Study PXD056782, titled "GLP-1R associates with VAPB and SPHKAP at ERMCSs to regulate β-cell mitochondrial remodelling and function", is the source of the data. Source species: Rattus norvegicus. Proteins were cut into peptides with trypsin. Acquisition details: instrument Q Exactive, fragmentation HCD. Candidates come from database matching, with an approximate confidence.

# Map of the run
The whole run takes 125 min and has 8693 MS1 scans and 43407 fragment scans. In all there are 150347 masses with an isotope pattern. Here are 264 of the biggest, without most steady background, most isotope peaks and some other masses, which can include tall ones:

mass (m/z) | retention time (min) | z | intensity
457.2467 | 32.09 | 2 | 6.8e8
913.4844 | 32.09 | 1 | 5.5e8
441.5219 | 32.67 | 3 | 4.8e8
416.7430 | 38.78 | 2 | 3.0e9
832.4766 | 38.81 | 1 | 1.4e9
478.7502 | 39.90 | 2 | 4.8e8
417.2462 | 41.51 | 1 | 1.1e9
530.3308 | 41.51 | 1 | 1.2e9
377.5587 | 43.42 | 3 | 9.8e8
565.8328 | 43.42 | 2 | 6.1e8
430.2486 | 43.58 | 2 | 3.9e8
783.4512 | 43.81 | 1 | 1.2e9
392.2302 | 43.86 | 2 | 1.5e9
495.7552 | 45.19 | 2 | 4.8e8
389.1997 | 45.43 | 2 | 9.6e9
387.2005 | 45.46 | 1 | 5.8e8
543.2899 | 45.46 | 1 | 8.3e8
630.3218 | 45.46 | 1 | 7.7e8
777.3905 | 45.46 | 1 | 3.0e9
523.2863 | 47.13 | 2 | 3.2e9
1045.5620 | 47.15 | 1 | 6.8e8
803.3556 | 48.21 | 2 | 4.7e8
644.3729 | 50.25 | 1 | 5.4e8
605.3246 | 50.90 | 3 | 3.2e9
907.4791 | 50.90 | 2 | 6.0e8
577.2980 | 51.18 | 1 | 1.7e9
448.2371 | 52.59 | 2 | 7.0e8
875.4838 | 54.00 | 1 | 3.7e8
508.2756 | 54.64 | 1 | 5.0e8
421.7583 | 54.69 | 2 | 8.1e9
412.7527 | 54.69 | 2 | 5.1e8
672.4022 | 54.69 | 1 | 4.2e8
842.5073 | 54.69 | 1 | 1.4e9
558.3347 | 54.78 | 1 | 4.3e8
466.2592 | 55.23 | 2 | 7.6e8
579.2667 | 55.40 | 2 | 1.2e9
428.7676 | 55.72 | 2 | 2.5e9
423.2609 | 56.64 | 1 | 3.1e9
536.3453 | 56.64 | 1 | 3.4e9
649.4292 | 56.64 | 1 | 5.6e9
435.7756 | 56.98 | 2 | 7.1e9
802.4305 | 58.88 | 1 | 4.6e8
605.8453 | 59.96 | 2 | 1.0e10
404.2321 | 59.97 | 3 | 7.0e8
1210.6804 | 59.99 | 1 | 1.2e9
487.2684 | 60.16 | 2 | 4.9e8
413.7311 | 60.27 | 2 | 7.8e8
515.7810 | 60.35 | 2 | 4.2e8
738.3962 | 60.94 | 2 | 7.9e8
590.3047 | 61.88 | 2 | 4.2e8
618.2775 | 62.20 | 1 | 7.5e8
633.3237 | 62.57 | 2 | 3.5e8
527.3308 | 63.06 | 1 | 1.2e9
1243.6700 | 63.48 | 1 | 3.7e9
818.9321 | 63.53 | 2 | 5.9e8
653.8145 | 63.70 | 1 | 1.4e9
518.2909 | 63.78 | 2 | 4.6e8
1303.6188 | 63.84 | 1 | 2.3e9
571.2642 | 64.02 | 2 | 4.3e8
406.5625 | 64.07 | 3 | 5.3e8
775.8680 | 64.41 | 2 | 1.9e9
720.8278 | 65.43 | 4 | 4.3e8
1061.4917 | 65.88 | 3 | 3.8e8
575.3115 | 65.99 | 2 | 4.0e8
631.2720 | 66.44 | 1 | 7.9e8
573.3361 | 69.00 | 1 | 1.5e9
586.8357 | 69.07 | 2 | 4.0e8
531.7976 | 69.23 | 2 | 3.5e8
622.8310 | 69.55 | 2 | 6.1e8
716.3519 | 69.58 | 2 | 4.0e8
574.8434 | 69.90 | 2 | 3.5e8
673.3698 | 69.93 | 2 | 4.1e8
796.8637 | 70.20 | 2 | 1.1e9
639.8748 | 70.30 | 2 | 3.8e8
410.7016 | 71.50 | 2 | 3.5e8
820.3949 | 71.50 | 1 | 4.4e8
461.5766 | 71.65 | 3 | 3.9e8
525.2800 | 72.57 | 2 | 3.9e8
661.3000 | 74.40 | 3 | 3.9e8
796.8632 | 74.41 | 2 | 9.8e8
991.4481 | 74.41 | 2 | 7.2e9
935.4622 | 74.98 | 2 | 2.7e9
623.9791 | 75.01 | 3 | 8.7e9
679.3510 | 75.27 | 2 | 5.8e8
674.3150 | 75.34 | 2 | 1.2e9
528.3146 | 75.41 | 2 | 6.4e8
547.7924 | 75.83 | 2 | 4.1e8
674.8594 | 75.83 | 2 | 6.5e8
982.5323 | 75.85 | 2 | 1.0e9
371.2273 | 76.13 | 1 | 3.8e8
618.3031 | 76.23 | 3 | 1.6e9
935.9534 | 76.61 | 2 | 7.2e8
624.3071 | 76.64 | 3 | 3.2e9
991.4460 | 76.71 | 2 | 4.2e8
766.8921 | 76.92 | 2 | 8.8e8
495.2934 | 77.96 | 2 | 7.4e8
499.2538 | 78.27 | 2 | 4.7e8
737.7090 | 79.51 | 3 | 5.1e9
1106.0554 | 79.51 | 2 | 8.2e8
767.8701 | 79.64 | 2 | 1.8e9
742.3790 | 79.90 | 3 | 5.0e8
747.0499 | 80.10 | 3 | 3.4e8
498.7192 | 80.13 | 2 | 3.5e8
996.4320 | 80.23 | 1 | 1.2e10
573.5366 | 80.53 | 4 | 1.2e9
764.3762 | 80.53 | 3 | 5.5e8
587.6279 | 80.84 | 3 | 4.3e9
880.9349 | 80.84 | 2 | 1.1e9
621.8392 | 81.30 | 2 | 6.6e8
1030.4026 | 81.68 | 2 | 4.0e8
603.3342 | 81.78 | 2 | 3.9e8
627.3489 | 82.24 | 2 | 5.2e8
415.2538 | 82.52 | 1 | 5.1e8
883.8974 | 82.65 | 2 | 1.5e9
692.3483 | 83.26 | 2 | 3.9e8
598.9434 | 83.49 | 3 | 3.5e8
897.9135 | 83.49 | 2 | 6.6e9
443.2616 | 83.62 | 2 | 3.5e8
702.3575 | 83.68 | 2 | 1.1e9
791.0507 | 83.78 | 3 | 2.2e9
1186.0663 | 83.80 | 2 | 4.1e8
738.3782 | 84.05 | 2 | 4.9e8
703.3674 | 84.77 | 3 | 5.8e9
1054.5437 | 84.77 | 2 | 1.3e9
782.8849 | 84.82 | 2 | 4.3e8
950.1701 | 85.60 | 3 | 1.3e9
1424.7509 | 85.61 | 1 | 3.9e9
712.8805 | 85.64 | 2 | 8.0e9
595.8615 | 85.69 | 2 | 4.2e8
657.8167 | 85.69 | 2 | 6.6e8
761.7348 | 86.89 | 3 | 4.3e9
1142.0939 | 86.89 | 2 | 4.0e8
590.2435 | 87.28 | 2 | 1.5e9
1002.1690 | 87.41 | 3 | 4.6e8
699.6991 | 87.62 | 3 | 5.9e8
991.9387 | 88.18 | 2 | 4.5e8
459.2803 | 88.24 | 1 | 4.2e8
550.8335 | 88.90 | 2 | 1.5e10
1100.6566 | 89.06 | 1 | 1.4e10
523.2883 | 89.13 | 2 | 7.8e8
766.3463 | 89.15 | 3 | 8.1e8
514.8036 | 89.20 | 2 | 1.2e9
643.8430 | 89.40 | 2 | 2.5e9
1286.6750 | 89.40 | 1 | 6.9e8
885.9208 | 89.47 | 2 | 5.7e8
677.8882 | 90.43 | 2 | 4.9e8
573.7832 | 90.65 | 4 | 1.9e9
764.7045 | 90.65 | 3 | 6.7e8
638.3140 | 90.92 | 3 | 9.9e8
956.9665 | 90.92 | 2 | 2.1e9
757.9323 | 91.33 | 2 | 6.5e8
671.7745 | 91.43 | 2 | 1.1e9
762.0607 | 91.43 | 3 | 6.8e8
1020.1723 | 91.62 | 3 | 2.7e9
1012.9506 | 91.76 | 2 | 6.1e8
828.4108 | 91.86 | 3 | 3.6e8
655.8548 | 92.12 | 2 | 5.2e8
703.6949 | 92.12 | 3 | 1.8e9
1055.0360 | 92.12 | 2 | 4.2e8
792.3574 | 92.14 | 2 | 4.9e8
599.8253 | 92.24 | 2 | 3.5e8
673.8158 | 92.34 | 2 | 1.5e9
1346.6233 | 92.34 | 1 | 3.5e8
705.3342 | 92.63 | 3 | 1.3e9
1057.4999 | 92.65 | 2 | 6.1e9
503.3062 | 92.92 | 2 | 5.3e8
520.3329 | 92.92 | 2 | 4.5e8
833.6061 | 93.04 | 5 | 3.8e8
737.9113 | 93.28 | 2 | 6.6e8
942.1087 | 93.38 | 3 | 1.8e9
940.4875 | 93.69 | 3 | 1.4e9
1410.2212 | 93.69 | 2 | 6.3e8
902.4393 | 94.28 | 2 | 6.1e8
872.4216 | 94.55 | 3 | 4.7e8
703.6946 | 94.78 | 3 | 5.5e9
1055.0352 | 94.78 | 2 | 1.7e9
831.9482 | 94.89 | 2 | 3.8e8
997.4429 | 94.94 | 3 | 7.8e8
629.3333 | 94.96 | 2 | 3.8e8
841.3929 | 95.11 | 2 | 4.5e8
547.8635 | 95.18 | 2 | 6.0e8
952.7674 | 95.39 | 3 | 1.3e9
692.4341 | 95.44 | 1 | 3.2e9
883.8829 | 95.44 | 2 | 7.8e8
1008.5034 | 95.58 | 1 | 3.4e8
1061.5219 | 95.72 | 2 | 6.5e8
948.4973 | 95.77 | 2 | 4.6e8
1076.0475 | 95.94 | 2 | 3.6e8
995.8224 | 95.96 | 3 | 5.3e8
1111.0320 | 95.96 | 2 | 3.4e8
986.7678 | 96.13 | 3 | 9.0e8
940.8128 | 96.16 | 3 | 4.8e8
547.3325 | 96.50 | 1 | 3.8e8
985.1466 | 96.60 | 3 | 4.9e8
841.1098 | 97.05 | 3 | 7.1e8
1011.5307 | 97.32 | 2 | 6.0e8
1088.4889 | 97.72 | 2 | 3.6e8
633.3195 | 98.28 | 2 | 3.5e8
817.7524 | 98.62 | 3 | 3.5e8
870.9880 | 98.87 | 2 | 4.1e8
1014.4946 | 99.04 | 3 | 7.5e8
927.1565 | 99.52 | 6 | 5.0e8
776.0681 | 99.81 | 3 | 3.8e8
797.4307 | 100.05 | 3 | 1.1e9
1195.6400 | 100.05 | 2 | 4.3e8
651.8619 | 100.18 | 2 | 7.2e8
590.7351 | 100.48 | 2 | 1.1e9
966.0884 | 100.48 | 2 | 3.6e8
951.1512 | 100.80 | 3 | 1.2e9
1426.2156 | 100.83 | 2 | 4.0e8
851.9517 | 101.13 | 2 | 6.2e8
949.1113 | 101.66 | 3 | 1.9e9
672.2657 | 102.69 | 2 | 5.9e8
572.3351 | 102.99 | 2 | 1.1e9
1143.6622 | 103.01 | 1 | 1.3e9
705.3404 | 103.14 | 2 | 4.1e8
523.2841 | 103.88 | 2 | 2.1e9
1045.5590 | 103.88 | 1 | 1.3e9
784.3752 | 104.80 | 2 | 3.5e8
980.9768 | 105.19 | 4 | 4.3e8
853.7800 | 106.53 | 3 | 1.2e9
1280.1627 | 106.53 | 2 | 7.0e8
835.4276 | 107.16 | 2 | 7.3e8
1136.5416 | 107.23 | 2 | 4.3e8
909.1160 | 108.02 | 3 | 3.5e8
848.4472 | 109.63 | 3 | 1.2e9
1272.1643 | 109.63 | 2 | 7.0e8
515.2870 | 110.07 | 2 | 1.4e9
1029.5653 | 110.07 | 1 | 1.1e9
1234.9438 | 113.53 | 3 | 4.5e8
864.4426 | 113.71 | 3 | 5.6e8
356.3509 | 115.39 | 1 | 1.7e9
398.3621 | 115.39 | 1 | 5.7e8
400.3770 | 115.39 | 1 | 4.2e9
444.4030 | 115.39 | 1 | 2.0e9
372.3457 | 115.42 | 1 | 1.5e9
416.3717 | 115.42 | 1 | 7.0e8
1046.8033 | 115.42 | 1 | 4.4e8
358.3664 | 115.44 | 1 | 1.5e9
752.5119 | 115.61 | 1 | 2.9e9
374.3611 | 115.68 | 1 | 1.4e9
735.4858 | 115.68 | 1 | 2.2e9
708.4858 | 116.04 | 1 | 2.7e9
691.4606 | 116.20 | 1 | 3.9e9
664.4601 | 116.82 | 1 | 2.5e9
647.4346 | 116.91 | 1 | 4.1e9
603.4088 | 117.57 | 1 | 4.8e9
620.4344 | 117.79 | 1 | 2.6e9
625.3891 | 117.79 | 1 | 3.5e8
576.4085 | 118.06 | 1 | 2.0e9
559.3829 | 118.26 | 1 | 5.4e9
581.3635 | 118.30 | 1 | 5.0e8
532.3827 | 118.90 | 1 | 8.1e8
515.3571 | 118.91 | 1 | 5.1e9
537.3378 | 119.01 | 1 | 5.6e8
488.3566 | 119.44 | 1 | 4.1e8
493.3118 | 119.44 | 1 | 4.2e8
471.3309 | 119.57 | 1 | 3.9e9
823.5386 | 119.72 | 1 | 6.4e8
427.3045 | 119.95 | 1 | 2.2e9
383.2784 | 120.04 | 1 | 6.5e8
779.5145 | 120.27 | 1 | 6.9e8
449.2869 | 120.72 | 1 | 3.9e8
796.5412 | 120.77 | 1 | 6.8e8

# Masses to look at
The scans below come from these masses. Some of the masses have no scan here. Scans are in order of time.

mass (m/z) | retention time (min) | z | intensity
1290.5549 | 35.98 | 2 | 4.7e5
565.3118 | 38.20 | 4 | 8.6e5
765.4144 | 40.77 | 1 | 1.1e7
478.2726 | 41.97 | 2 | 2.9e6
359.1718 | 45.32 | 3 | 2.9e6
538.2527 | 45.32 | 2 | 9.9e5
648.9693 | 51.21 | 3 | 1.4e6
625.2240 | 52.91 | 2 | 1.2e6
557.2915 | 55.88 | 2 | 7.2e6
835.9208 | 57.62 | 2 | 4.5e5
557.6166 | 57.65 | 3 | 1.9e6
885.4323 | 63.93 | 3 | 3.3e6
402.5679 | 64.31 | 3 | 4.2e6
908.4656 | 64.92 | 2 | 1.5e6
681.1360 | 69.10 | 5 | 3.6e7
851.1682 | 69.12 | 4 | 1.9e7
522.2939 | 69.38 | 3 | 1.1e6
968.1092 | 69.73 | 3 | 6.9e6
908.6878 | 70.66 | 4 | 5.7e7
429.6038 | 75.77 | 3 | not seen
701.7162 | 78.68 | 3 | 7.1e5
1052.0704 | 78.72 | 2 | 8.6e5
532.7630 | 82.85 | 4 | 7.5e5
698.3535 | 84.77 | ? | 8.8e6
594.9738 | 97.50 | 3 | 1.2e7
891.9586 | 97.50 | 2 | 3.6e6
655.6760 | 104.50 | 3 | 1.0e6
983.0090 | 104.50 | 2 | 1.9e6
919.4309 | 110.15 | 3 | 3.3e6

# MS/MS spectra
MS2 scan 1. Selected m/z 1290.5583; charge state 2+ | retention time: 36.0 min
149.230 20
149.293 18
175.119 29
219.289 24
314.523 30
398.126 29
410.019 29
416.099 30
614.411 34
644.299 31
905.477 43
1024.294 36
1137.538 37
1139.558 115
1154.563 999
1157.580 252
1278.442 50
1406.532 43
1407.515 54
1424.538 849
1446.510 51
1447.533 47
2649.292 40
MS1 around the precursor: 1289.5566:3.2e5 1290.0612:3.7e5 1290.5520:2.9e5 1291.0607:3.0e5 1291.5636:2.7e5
Matched peaks: -
Top candidate: not identified

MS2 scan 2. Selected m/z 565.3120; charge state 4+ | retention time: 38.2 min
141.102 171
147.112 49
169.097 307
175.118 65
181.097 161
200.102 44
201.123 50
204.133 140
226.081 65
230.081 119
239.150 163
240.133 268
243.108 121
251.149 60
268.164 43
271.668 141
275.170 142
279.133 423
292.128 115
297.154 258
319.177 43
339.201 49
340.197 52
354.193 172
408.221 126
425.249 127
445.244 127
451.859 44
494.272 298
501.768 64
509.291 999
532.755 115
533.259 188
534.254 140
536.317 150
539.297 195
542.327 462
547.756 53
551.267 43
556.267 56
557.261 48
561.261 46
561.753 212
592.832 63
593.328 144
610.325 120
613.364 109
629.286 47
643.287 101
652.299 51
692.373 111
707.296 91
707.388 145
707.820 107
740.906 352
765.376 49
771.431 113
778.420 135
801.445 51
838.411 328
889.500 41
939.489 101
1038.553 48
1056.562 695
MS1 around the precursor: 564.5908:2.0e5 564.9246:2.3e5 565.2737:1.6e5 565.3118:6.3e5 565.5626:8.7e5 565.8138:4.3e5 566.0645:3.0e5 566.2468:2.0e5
Matched peaks:
y1 +K 147.112
y2 +G 204.133
y3 +A 275.170
y6 +PAV 542.327
y6++ 271.668
y7 +A 613.364
y9 +ST 801.445
y12 +PGT 1056.562
y13++ +K 592.832
y15++ +AQ 692.373
y16++ +P 740.906
y16+++ 494.272
b2 +NQ 243.108
b7++ 354.193
b8 +A 778.420
y12-H2O 1038.553
b2-NH3 226.081
APA internal 240.133
PAV internal 268.164
PAQ internal 297.154
APAV internal 339.201
PAPAA internal 408.221
QKPA internal 425.249
Top candidate: NQKPAPAAPAQKPGTSTAPAVAGK (confident)

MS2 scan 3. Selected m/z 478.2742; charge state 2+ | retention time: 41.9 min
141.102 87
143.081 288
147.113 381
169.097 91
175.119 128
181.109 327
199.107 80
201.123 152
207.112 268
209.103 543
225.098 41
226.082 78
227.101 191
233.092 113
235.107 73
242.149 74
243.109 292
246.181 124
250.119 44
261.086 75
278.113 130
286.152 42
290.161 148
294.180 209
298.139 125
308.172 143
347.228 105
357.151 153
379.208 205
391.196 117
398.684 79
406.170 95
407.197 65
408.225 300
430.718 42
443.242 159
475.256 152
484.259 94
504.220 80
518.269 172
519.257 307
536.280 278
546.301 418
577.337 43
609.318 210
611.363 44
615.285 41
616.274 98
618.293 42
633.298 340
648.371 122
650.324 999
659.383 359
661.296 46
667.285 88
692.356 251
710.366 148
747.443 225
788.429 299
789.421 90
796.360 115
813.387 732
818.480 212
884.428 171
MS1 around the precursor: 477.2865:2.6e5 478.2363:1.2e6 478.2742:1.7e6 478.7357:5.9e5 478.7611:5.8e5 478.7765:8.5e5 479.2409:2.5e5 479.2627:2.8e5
Matched peaks:
y1 +K 147.113
y2 +V 246.181
y3 +T 347.228
y5 +VM 577.337
y6 +A 648.371
y7 +V 747.443
y8 +A 818.480
b2 +HA 209.103
b3 +V 308.172
b4 +A 379.208
b6 +VM 609.318
b7 +T 710.366
b3-H2O 290.161
b7-H2O 692.356
a2 181.109
AVA internal 242.149
Top candidate: HAVAVMTVK (confident)

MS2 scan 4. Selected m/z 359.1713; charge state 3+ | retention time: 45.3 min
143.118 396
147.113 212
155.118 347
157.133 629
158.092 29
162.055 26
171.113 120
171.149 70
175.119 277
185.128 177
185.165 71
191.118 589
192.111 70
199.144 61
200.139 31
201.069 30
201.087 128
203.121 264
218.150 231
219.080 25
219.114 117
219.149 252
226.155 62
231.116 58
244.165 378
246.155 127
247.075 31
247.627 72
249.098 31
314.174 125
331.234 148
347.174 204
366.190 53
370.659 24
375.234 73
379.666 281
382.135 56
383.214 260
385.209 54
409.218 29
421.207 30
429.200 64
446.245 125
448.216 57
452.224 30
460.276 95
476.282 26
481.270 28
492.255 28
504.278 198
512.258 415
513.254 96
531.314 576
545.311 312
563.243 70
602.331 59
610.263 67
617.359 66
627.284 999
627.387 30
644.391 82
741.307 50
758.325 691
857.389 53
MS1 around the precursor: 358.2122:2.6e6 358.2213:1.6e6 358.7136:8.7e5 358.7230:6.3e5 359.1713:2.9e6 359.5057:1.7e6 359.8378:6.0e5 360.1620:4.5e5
Matched peaks:
y1 +R 175.119
y2 +A 246.155
y3 +H 383.214
y3++ 192.111
y4 +E 512.258
y5 +D 627.284
y6 +M 758.325
y6++ 379.666
y7 +V 857.389
y7++ 429.200
b2 +AF 219.114
y1-NH3 158.092
y3-NH3 366.190
y4-H2O++ 247.627
y5-NH3 610.263
y6-H2O++ 370.659
a2 191.118
VM-CO internal 203.121
MD-CO internal 219.080
VM internal 231.116
MD internal 247.075
DEH internal 382.135
Top candidate: AFVMDEHAR (confident)

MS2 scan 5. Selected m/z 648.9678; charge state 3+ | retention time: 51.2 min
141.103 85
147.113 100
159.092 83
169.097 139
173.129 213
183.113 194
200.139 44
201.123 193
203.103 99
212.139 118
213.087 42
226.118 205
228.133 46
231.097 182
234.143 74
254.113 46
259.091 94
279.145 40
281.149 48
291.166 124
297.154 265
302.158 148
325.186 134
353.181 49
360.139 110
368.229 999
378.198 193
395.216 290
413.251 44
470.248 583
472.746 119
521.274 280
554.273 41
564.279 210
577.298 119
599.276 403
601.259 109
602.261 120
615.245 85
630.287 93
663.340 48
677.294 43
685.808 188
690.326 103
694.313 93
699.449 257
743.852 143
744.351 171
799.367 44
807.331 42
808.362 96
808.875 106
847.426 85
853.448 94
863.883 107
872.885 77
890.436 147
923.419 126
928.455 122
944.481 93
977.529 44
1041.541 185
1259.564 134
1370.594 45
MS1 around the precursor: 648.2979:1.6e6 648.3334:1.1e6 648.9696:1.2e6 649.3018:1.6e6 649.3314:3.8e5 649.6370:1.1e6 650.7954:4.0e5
Matched peaks:
y1 +K 147.113
y2 +S 234.143
y3 +G 291.166
y4 +S 378.198
y5 +W 564.279
y6 +V 663.340
y8 +HQ 928.455
y11 +DTD 1259.564
y11++ 630.287
y12++ +Q 694.313
y13++ +V 743.852
y14++ +E 808.362
y15++ +E 872.885
y16++ +T 923.419
b2 +VT 201.123
y12-NH3 1370.594
y12-NH3++ 685.808
y14-H2O++ 799.367
y15-H2O++ 863.883
b2-H2O 183.113
a2 173.129
TEE internal 360.139
imm W 159.092
y13++ isotope 744.351
Top candidate: VTEEVQDTDHQVWSGSK (confident)

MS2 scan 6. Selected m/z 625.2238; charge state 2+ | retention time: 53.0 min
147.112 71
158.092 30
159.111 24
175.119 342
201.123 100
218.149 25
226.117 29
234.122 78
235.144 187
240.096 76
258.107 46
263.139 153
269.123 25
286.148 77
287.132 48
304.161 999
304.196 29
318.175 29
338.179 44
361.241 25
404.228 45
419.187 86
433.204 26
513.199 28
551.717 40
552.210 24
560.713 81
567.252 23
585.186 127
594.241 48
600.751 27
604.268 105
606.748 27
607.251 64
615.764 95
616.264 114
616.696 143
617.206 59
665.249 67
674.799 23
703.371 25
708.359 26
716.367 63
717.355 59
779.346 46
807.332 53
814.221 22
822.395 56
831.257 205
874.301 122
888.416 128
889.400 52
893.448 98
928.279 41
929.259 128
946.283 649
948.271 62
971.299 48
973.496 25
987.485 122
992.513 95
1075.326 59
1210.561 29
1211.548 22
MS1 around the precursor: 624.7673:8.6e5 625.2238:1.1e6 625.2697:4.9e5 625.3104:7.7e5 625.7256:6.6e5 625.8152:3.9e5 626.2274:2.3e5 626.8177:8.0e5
Matched peaks: -
Top candidate: unknown

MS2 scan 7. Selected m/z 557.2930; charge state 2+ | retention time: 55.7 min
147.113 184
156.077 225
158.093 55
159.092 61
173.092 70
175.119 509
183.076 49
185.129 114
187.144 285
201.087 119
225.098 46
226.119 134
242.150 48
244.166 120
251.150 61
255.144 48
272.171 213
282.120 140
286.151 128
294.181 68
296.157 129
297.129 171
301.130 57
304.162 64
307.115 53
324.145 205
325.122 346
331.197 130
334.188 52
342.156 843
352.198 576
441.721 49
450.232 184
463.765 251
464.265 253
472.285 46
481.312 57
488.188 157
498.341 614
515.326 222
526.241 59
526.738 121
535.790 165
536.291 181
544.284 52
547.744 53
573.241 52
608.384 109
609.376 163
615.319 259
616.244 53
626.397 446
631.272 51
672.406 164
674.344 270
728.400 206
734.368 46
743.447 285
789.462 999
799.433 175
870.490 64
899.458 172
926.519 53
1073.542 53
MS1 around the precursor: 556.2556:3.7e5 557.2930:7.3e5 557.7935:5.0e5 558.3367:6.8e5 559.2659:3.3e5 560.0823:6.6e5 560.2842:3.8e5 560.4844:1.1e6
Matched peaks:
y1 +R 175.119
y4 +PIL 498.341
y5 +Q 626.397
y6 +Y 789.462
y7 +H 926.519
y7++ 463.765
b3 +[Carbamyl]-GSH 325.122
b4 +Y 488.188
b5 +Q 616.244
y1-NH3 158.093
y4-NH3 481.312
y5-NH3 609.376
b3-H2O 307.115
a3 297.129
HYQP internal 526.241
y7++ isotope 464.265
Top candidate: [Carbamyl]-GSHYQPILR (probable)

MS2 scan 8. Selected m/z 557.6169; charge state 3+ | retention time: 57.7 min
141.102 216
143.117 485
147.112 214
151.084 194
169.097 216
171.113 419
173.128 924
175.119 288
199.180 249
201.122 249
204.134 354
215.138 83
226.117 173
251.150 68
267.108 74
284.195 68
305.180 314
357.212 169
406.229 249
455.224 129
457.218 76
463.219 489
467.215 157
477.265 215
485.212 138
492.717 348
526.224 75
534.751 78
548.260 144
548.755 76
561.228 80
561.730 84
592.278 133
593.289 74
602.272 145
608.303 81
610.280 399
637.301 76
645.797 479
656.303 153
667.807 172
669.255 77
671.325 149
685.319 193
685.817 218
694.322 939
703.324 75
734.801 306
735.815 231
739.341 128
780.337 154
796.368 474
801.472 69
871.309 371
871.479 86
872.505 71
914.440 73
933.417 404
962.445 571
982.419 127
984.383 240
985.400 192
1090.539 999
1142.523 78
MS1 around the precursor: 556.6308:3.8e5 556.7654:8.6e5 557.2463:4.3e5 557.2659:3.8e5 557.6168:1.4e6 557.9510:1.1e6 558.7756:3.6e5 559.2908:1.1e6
Matched peaks:
y1 +K 147.112
y2 +G 204.134
y3 +T 305.180
y4 +T 406.229
y5 +A 477.265
y6 +M 608.303
y7 +M 739.341
y8 +G 796.368
y9 +H 933.417
y9++ 467.215
y12++ +GTQ 610.280
y13++ +A 645.797
y14++ +P 694.322
y14+++ 463.219
b2 +GL 171.113
b3 +I 284.195
y14-H2O++ 685.319
y14-NH3++ 685.817
a2 143.117
PAG internal 226.117
PAGTQ internal 455.224
PAGTQH internal 592.278
Top candidate: GLIPAGTQHGMMATTGK (confident)

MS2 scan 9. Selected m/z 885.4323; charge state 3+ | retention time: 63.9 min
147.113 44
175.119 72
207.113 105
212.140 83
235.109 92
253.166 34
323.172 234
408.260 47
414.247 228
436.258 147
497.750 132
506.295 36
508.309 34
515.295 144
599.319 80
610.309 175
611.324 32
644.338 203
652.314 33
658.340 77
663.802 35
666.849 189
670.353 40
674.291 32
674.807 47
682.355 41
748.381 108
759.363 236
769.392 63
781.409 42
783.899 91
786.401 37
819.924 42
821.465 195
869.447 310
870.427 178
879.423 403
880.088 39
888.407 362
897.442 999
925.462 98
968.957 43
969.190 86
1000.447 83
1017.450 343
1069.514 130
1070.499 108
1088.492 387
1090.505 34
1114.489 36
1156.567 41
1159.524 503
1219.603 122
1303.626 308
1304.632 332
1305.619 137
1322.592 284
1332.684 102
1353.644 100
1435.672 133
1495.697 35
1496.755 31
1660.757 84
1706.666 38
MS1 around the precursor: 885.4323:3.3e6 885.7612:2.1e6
Matched peaks:
y1 +R 175.119
y4 +PAA 414.247
y5 +T 515.295
y6 +E 644.338
y7 +D 759.363
y8 +E 888.407
y9 +E 1017.450
y10 +A 1088.492
y11 +A 1159.524
y12 +Y 1322.592
y13 +L 1435.672
y16++ +PPQ 879.423
b6 682.355
b7 +S 769.392
b8 +Q 897.442
b9++ +P 497.750
b11 +PQ 1219.603
b11++ 610.309
b12 +L 1332.684
b12++ 666.849
b13++ +Y 748.381
b14++ +A 783.899
b19++ 1070.499
y16-H2O++ 870.427
b2-NH3 253.166
b12-NH3++ 658.340
a8 869.447
YA-CO internal 207.113
YA internal 235.109
QPP internal 323.172
PPQL internal 436.258
PPQLY internal 599.319
PPQLYA internal 670.353
Top candidate: IRGPEESQPPQLYAAEEDETPAAR (confident)

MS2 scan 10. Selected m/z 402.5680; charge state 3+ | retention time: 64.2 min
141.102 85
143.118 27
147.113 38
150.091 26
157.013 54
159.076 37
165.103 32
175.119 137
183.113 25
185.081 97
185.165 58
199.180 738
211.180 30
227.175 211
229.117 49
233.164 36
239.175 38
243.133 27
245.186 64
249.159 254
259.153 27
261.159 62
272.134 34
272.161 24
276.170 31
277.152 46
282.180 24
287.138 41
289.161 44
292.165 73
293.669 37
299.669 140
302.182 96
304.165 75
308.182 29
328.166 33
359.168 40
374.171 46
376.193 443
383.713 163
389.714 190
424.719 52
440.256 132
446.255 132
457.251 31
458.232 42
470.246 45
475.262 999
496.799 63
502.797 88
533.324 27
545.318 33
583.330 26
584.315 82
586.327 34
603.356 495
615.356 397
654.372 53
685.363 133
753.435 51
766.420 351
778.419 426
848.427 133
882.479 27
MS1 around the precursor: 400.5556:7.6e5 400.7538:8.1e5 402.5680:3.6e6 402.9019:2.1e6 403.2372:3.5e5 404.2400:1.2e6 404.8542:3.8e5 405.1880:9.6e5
Matched peaks: -
Top candidate: no reliable match
Seems to contain ions of: IVLEVALHSAR, charge 3, m/z 403.24; its peaks: y1 175.119, y4 470.246, y5 583.330, y6 654.372, y7 753.435, y8 882.479

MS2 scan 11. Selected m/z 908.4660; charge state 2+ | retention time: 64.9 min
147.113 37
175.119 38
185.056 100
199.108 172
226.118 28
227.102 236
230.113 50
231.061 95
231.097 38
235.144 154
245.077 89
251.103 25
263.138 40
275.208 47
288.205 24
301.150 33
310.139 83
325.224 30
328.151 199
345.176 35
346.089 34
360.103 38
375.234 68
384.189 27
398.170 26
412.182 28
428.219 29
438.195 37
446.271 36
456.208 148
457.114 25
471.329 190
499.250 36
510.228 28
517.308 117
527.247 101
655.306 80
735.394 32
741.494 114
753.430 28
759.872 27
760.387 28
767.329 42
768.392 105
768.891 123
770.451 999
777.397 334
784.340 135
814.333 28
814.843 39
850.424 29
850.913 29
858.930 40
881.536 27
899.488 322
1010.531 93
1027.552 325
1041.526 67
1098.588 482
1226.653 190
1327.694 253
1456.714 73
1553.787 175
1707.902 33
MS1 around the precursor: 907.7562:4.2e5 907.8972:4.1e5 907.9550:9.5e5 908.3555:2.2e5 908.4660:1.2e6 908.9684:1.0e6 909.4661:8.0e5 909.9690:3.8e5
Matched peaks:
y1 +R 175.119
y2 +L 288.205
y3 +S 375.234
y4 +A 446.271
y5 +A 517.308
y8 +PGV 770.451
y9 +E 899.488
y10 +Q 1027.552
y11 +A 1098.588
y12 +Q 1226.653
y13 +T 1327.694
y15 +PE 1553.787
y15++ 777.397
y16++ +Y 858.930
b2 +VY 263.138
y8-NH3 753.430
y10-NH3 1010.531
y15-H2O++ 768.392
y15-NH3++ 768.891
y16-NH3++ 850.424
a2 235.144
PE-CO internal 199.108
PE internal 227.102
TQ internal 230.113
ET internal 231.097
TQA internal 301.150
PET-H2O internal 310.139
PET internal 328.151
QEPG internal 412.182
PETQ internal 456.208
PETQA internal 527.247
PETQAQ internal 655.306
Top candidate: VYPETQAQEPGVAASLR (confident)

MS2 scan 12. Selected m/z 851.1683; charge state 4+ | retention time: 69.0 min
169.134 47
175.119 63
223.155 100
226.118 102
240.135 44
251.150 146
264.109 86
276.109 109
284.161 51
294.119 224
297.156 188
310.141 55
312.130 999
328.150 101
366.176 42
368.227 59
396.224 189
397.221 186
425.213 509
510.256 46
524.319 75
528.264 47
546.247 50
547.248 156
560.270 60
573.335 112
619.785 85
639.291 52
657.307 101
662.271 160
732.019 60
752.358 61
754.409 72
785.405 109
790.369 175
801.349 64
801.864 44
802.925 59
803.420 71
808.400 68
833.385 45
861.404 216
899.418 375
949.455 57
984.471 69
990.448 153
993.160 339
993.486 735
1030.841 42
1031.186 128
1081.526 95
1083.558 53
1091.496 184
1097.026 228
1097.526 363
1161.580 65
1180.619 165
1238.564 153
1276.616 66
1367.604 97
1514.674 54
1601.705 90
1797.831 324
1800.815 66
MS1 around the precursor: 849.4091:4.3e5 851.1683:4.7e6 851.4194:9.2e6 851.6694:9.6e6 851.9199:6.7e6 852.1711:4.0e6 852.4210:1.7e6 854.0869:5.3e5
Matched peaks:
y1 +R 175.119
y4 +ENE 547.248
y5 +D 662.271
y6 +K 790.369
y7 +A 861.404
y8 +E 990.448
y9 +T 1091.496
y9++ 546.247
y10 +F 1238.564
y10++ 619.785
y11 +E 1367.604
y12 +F 1514.674
y13 +S 1601.705
y13++ 801.349
y15 +PV 1797.831
y15++ 899.418
y17++ +AV 984.471
y19++ +PQ 1097.026
y26+++ 993.160
y27+++ +L 1030.841
b3 +SSH 312.130
b4 +L 425.213
b7 +PTE 752.358
b3-H2O 294.119
a4 397.221
HL-CO internal 223.155
PQ internal 226.118
HL internal 251.150
PVS internal 284.161
PQA internal 297.156
PTE-H2O internal 310.141
PTE internal 328.150
PQAV internal 396.224
PTEVT internal 528.264
PVSFE internal 560.270
PTEVTE internal 657.307
y26+++ isotope 993.486
y19++ isotope 1097.526
Top candidate: SSHLPTEVTEKPQAVPVSFEFTEAKDENER (confident)

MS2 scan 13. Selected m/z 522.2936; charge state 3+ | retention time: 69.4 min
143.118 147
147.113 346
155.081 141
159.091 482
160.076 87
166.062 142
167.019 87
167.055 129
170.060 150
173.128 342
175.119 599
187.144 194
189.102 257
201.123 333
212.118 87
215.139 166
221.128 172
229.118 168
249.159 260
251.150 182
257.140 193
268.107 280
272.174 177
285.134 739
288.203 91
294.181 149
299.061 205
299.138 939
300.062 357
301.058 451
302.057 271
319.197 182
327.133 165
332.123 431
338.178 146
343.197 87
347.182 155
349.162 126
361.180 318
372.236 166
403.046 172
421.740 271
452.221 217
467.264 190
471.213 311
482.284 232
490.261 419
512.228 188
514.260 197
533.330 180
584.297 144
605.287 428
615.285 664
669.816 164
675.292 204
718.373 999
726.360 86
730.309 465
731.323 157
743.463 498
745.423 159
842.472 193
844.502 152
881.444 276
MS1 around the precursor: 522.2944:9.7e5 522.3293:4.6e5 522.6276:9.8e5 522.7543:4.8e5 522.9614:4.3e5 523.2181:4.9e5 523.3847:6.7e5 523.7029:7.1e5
Matched peaks:
y1 +K 147.113
y3 +TA 319.197
y5 +TL 533.330
y7 +PL 743.463
y7++ 372.236
b2 +FH 285.134
b3 +W 471.213
b4 +I 584.297
b5++ +H 361.180
y2-NH3 201.123
y9-H2O++ 482.284
a2 257.140
imm W 159.091
Top candidate: FHWIHTPLTLTAK (confident)

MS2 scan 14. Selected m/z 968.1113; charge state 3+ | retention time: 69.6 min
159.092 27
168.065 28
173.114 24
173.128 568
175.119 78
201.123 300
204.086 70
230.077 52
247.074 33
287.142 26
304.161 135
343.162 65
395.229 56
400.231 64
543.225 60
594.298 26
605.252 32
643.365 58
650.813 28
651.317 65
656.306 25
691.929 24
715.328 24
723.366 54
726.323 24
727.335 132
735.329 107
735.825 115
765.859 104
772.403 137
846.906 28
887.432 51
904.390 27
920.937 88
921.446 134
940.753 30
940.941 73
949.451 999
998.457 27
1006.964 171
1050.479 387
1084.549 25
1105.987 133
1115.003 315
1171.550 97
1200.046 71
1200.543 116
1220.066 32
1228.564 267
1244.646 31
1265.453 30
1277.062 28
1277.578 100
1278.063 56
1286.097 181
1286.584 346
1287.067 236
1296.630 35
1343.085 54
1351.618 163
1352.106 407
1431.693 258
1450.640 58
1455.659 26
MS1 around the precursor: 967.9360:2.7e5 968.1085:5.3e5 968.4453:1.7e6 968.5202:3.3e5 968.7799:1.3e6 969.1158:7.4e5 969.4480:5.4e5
Matched peaks:
y1 +R 175.119
y3 +PQ 400.231
y5 +SR 643.365
y6 +E 772.403
y7 +D 887.432
y11++ 650.813
y12++ +E 715.328
y13++ +T 765.859
y16++ +PNV 920.937
y17++ +G 949.451
y18++ +D 1006.964
y19++ +S 1050.479
y20++ +E 1115.003
y21++ +L 1171.550
y22++ +G 1200.046
y23++ +G 1228.564
b2 +TV 201.123
y8-H2O 998.457
y17-NH3++ 940.941
y20-H2O++ 1105.987
y24-H2O++ 1277.062
y24-NH3++ 1277.578
y25-NH3++ 1343.085
b6-H2O 543.225
b7-H2O 656.306
a2 173.128
DGG internal 230.077
MD internal 247.074
DGGL internal 343.162
y16++ isotope 921.446
y22++ isotope 1200.543
Top candidate: TVMDGGLESDGPNVTENGLEDESRPQR (confident)

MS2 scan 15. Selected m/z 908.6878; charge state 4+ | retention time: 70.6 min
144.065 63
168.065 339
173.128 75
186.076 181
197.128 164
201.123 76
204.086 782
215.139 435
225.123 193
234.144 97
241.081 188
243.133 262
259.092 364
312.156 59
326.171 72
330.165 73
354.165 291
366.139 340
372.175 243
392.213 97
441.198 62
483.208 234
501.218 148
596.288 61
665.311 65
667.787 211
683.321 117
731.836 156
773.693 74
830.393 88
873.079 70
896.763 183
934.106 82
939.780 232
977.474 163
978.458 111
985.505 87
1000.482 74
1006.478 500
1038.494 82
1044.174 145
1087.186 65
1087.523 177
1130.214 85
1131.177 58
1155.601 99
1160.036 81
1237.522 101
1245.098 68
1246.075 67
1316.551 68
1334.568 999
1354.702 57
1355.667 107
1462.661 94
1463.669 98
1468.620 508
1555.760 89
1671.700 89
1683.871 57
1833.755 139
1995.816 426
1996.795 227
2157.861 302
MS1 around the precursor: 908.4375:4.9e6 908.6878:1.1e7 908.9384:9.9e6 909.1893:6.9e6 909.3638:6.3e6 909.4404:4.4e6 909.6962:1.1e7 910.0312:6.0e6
Matched peaks:
y2 +SK 234.144
y4 +SA 392.213
y11 1237.522
y12 +P 1334.568
y12++ 667.787
y13 +K 1462.661
y13++ 731.836
y19++ 1038.494
y22++ +GAD 1160.036
y22+++ 773.693
y24++ +GI 1245.098
y24+++ 830.393
y25+++ +Q 873.079
y26+++ +A 896.763
y27+++ +E 939.780
y28+++ +L 977.474
y29+++ +S 1006.478
y30+++ +L 1044.174
y31+++ +E 1087.186
b2 +EL 243.133
b3 +E 372.175
b4 +E 501.218
y12-H2O 1316.551
b2-H2O 225.123
b3-H2O 354.165
b4-H2O 483.208
b5-H2O 596.288
b6-H2O 683.321
a2 215.139
LS-CO internal 173.128
LS internal 201.123
EE-H2O internal 241.081
EE internal 259.092
ELS-H2O internal 312.156
ELS internal 330.165
y31+++ isotope 1087.523
y13 isotope 1463.669
Top candidate: ELEELSLEAQGIGADRDAATVKPTENNEEESASK with an M+1 precursor (probable)

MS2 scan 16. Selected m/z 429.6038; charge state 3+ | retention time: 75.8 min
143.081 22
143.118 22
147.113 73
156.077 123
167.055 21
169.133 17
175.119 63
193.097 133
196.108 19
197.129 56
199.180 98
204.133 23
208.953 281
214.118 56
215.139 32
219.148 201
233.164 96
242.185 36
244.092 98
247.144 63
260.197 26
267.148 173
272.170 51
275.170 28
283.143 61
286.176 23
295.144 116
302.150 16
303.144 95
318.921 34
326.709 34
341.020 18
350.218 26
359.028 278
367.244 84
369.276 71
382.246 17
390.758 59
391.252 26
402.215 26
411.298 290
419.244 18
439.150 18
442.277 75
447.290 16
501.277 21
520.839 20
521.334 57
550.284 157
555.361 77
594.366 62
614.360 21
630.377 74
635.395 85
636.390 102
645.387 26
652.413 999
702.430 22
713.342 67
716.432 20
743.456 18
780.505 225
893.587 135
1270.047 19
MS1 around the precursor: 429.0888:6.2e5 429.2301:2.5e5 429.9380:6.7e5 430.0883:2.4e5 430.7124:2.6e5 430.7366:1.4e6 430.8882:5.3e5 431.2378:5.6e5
Matched peaks:
y3 +PVA 286.176
y4 +R 442.277
y5 +L 555.361
y6 +P 652.413
y6++ 326.709
y7 +K 780.505
y7++ 390.758
y8 +L 893.587
y9++ +F 520.839
y10++ +F 594.366
b2 +VF 247.144
b5 +FLK 635.395
y7-NH3++ 382.246
a2 219.148
PLR internal 367.244
Top candidate: VFFLKPLRPVA (confident)

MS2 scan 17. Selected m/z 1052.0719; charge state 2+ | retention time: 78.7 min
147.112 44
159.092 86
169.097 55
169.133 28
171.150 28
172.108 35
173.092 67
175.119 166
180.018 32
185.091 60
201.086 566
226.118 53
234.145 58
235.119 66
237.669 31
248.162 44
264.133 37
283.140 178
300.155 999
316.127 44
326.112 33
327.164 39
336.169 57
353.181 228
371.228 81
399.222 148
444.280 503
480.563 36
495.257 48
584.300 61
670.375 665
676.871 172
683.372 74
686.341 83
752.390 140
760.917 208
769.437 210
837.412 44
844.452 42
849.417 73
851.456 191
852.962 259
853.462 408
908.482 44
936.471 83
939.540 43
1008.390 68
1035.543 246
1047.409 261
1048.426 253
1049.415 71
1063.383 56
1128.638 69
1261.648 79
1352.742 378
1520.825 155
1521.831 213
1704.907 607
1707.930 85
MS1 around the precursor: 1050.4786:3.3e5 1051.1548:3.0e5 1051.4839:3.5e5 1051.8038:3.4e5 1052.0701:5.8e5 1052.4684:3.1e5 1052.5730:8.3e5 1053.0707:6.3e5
Matched peaks:
y1 +K 147.112
y2 +S 234.145
y4 +PL 444.280
y6 +PE 670.375
y7 +V 769.437
y9 +AV 939.540
y13 1352.742
y13++ 676.871
y15 +PA 1520.825
y15++ 760.917
y17 +PS 1704.907
y17++ 852.962
b2 +AE 201.086
b3 +V 300.155
b4 +V 399.222
y17-NH3++ 844.452
a2 173.092
a4 371.228
PA internal 169.097
PS internal 185.091
PQ internal 226.118
PQT internal 327.164
PSPA internal 353.181
PAPQT internal 495.257
PQTSAV internal 584.300
y17++ isotope 853.462
y15 isotope 1521.831
Top candidate: AEVVPSPAPQTSAVVPEPLSK (confident)

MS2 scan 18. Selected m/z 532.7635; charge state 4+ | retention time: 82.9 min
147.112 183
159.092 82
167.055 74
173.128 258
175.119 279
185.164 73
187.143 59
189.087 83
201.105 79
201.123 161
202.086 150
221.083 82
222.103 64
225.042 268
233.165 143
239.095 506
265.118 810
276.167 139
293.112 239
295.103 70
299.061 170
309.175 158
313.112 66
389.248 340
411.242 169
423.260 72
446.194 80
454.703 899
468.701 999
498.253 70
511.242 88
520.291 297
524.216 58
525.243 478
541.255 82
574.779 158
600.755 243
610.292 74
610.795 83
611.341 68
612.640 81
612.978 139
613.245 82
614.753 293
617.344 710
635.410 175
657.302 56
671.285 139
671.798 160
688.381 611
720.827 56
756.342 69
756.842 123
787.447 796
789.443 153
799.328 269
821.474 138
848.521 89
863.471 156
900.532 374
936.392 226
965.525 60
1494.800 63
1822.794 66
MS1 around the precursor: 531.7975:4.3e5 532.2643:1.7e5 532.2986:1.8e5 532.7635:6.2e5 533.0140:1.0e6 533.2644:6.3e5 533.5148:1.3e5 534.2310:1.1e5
Matched peaks:
y1 +R 175.119
y2 +T 276.167
y3 +L 389.248
y4 +M 520.291
y5 +P 617.344
y5++ 309.175
y6 +A 688.381
y7 +V 787.447
y8 +L 900.532
y15+++ 612.640
b2 +YE 293.112
b9++ 614.753
b10++ +L 671.285
b11++ +V 720.827
b12++ +A 756.342
a2 265.118
imm W 159.092
y15+++ isotope 612.978
b12++ isotope 756.842
Top candidate: YEPDRDEWHLVAPMLTR (confident)

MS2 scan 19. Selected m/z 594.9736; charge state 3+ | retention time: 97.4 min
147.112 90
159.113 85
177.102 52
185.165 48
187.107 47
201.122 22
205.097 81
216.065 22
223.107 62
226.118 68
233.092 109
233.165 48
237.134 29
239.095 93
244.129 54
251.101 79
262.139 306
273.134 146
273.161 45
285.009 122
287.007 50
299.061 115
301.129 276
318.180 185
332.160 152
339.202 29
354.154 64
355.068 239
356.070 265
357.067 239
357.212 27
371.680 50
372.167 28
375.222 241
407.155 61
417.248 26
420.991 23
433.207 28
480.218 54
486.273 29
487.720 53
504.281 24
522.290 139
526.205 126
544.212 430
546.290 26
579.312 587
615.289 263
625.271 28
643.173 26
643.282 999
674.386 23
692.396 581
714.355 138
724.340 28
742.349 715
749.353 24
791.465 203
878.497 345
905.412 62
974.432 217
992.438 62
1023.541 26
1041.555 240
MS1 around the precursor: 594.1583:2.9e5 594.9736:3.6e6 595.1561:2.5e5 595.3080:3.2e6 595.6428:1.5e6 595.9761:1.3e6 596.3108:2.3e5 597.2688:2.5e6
Matched peaks:
y1 +K 147.112
y2 +D 262.139
y3 +I 375.222
y4 +F 522.290
y5 +G 579.312
y6 +I 692.396
y7 +V 791.465
y8 +S 878.497
y9 +Y 1041.555
b2 +HY 301.129
b3 +A 372.167
b5 +GD 544.212
b6 +V 643.282
b7 +V 742.349
b7++ 371.680
b8 +Y 905.412
b9 +S 992.438
y2-H2O 244.129
y3-H2O 357.212
y4-H2O 504.281
y6-H2O 674.386
y9-H2O 1023.541
b3-H2O 354.154
b5-H2O 526.205
b6-H2O 625.271
b7-H2O 724.340
b9-H2O 974.432
b9-H2O++ 487.720
a2 273.134
a6 615.289
a7 714.355
SV-CO internal 159.113
GF-CO internal 177.102
SV internal 187.107
GF internal 205.097
YS-CO internal 223.107
YS-H2O internal 233.092
YS internal 251.101
IGF internal 318.180
YAGD internal 407.155
VIGF internal 417.248
GFID internal 433.207
Top candidate: HYAGDVVYSVIGFIDK (confident)

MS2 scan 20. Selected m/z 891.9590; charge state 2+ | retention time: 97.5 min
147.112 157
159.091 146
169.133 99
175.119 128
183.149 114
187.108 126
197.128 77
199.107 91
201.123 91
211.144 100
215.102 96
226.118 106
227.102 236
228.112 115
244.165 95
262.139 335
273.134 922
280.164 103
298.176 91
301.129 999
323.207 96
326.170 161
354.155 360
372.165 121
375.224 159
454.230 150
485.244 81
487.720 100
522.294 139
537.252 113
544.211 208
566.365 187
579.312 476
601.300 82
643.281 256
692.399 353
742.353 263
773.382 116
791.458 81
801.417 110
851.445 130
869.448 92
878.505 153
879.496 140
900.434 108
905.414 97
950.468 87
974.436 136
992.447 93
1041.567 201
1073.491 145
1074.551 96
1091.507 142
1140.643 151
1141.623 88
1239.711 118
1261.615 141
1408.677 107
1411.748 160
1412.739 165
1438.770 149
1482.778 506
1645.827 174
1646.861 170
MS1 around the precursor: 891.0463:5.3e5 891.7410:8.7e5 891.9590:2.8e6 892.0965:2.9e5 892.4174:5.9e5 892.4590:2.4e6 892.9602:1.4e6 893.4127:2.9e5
Same neutral mass as scan 19, in a different charge state and at about the same time. The peaks in common include that scan's y2, y3, y4, y5, y6, y7, y8 and y9.
Matched peaks:
y1 +K 147.112
y2 +D 262.139
y3 +I 375.224
y4 +F 522.294
y5 +G 579.312
y6 +I 692.399
y7 +V 791.458
y8 +S 878.505
y9 +Y 1041.567
y10 +V 1140.643
y11 +V 1239.711
y13 +GD 1411.748
y14 +A 1482.778
y15 +Y 1645.827
b2 +HY 301.129
b3 +A 372.165
b5 +GD 544.211
b6 +V 643.281
b7 +V 742.353
b8 +Y 905.414
b9 +S 992.447
b10 +V 1091.507
b12 +IG 1261.615
b13 +F 1408.677
b3-H2O 354.155
b9-H2O 974.436
b9-H2O++ 487.720
b10-H2O 1073.491
b10-H2O++ 537.252
a2 273.134
SV internal 187.108
DV internal 215.102
y13 isotope 1412.739
Top candidate: HYAGDVVYSVIGFIDK (confident)

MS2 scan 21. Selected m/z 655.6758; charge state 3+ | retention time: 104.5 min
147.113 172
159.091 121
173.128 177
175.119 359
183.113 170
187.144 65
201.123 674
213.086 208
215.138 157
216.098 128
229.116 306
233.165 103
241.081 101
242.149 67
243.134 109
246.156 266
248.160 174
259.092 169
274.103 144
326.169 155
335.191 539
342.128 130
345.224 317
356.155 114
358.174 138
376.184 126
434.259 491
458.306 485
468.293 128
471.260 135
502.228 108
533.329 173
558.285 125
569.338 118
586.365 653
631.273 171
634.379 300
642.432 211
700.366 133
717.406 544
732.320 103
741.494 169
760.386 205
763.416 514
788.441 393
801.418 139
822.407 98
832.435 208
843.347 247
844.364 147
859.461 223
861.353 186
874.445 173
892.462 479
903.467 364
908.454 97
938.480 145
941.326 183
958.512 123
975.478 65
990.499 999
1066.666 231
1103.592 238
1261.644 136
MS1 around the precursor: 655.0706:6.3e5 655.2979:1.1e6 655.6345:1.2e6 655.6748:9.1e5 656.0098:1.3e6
Matched peaks:
y1 +R 175.119
y2 +A 246.156
y3 +V 345.224
y4 +L 458.306
y5 +Q 586.365
y6 +M 717.406
y7 +A 788.441
y8 +D 903.467
y9 +S 990.499
y10 +I 1103.592
y12 +SA 1261.644
b2 +EV 229.116
b3 +F 376.184
y5-NH3 569.338
b3-H2O 358.174
b4-H2O 471.260
b5-H2O 558.285
a2 201.123
SQ internal 216.098
QL internal 242.149
SDA internal 274.103
Top candidate: EVFLSQSAISDAMQLVAR (confident)

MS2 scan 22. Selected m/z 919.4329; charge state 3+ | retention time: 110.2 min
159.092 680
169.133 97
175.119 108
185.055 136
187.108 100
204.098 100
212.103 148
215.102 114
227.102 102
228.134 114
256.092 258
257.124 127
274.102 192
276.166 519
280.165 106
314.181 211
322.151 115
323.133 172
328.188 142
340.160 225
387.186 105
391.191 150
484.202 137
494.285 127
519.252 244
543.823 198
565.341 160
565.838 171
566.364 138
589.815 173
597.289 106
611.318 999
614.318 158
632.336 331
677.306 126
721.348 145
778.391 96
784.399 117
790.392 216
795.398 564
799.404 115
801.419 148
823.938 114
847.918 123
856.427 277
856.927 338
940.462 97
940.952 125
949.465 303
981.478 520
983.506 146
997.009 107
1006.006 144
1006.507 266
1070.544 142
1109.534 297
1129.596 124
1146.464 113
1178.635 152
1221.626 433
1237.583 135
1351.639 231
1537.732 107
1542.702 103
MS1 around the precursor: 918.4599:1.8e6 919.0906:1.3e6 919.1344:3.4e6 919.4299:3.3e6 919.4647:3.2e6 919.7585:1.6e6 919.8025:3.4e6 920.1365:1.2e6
Matched peaks:
y1 +R 175.119
y2 +T 276.166
y3 +D 391.191
y4 +Q 519.252
y5 +L 632.336
y6 +Y 795.398
y7 +W 981.478
y8 +Q 1109.534
y9 +Q 1237.583
y10 +N 1351.639
b3 +DSA 274.102
b4 +L 387.186
b6 +NL 614.318
b2-H2O 185.055
b3-H2O 256.092
b5-NH3 484.202
b6-NH3 597.289
imm W 159.092
Top candidate: DSALNLFNDPMWNQQWYLQDTR with an M+1 precursor (probable); or DSALNLFN[Deamidated]DPMWNQQWYLQDTR (unlikely)

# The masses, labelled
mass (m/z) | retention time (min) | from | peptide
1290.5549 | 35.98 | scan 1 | not assigned
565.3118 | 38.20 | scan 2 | NQKPAPAAPAQKPGTSTAPAVAGK
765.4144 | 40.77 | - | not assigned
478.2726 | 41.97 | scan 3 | HAVAVMTVK
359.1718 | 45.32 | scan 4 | AFVMDEHAR
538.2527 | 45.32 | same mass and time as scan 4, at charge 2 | AFVMDEHAR
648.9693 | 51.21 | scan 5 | VTEEVQDTDHQVWSGSK
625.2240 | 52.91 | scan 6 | not assigned
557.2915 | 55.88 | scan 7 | [Carbamyl]-GSHYQPILR
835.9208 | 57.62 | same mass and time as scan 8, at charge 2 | GLIPAGTQHGMMATTGK
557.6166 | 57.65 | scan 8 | GLIPAGTQHGMMATTGK
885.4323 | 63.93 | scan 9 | IRGPEESQPPQLYAAEEDETPAAR
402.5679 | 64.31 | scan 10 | not assigned
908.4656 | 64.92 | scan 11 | VYPETQAQEPGVAASLR
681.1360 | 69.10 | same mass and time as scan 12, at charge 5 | SSHLPTEVTEKPQAVPVSFEFTEAKDENER
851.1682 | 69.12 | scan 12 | SSHLPTEVTEKPQAVPVSFEFTEAKDENER
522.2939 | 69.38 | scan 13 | FHWIHTPLTLTAK
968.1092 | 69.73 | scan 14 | TVMDGGLESDGPNVTENGLEDESRPQR
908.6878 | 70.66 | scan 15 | ELEELSLEAQGIGADRDAATVKPTENNEEESASK with an M+1 precursor
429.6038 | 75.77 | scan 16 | VFFLKPLRPVA
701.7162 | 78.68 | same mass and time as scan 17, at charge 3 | AEVVPSPAPQTSAVVPEPLSK
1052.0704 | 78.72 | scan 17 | AEVVPSPAPQTSAVVPEPLSK
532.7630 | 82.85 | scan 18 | YEPDRDEWHLVAPMLTR
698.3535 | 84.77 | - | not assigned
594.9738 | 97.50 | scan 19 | HYAGDVVYSVIGFIDK
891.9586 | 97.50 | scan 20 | HYAGDVVYSVIGFIDK
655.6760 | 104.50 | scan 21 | EVFLSQSAISDAMQLVAR
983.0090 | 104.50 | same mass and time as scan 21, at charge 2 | EVFLSQSAISDAMQLVAR
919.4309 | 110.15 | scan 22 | DSALNLFNDPMWNQQWYLQDTR with an M+1 precursor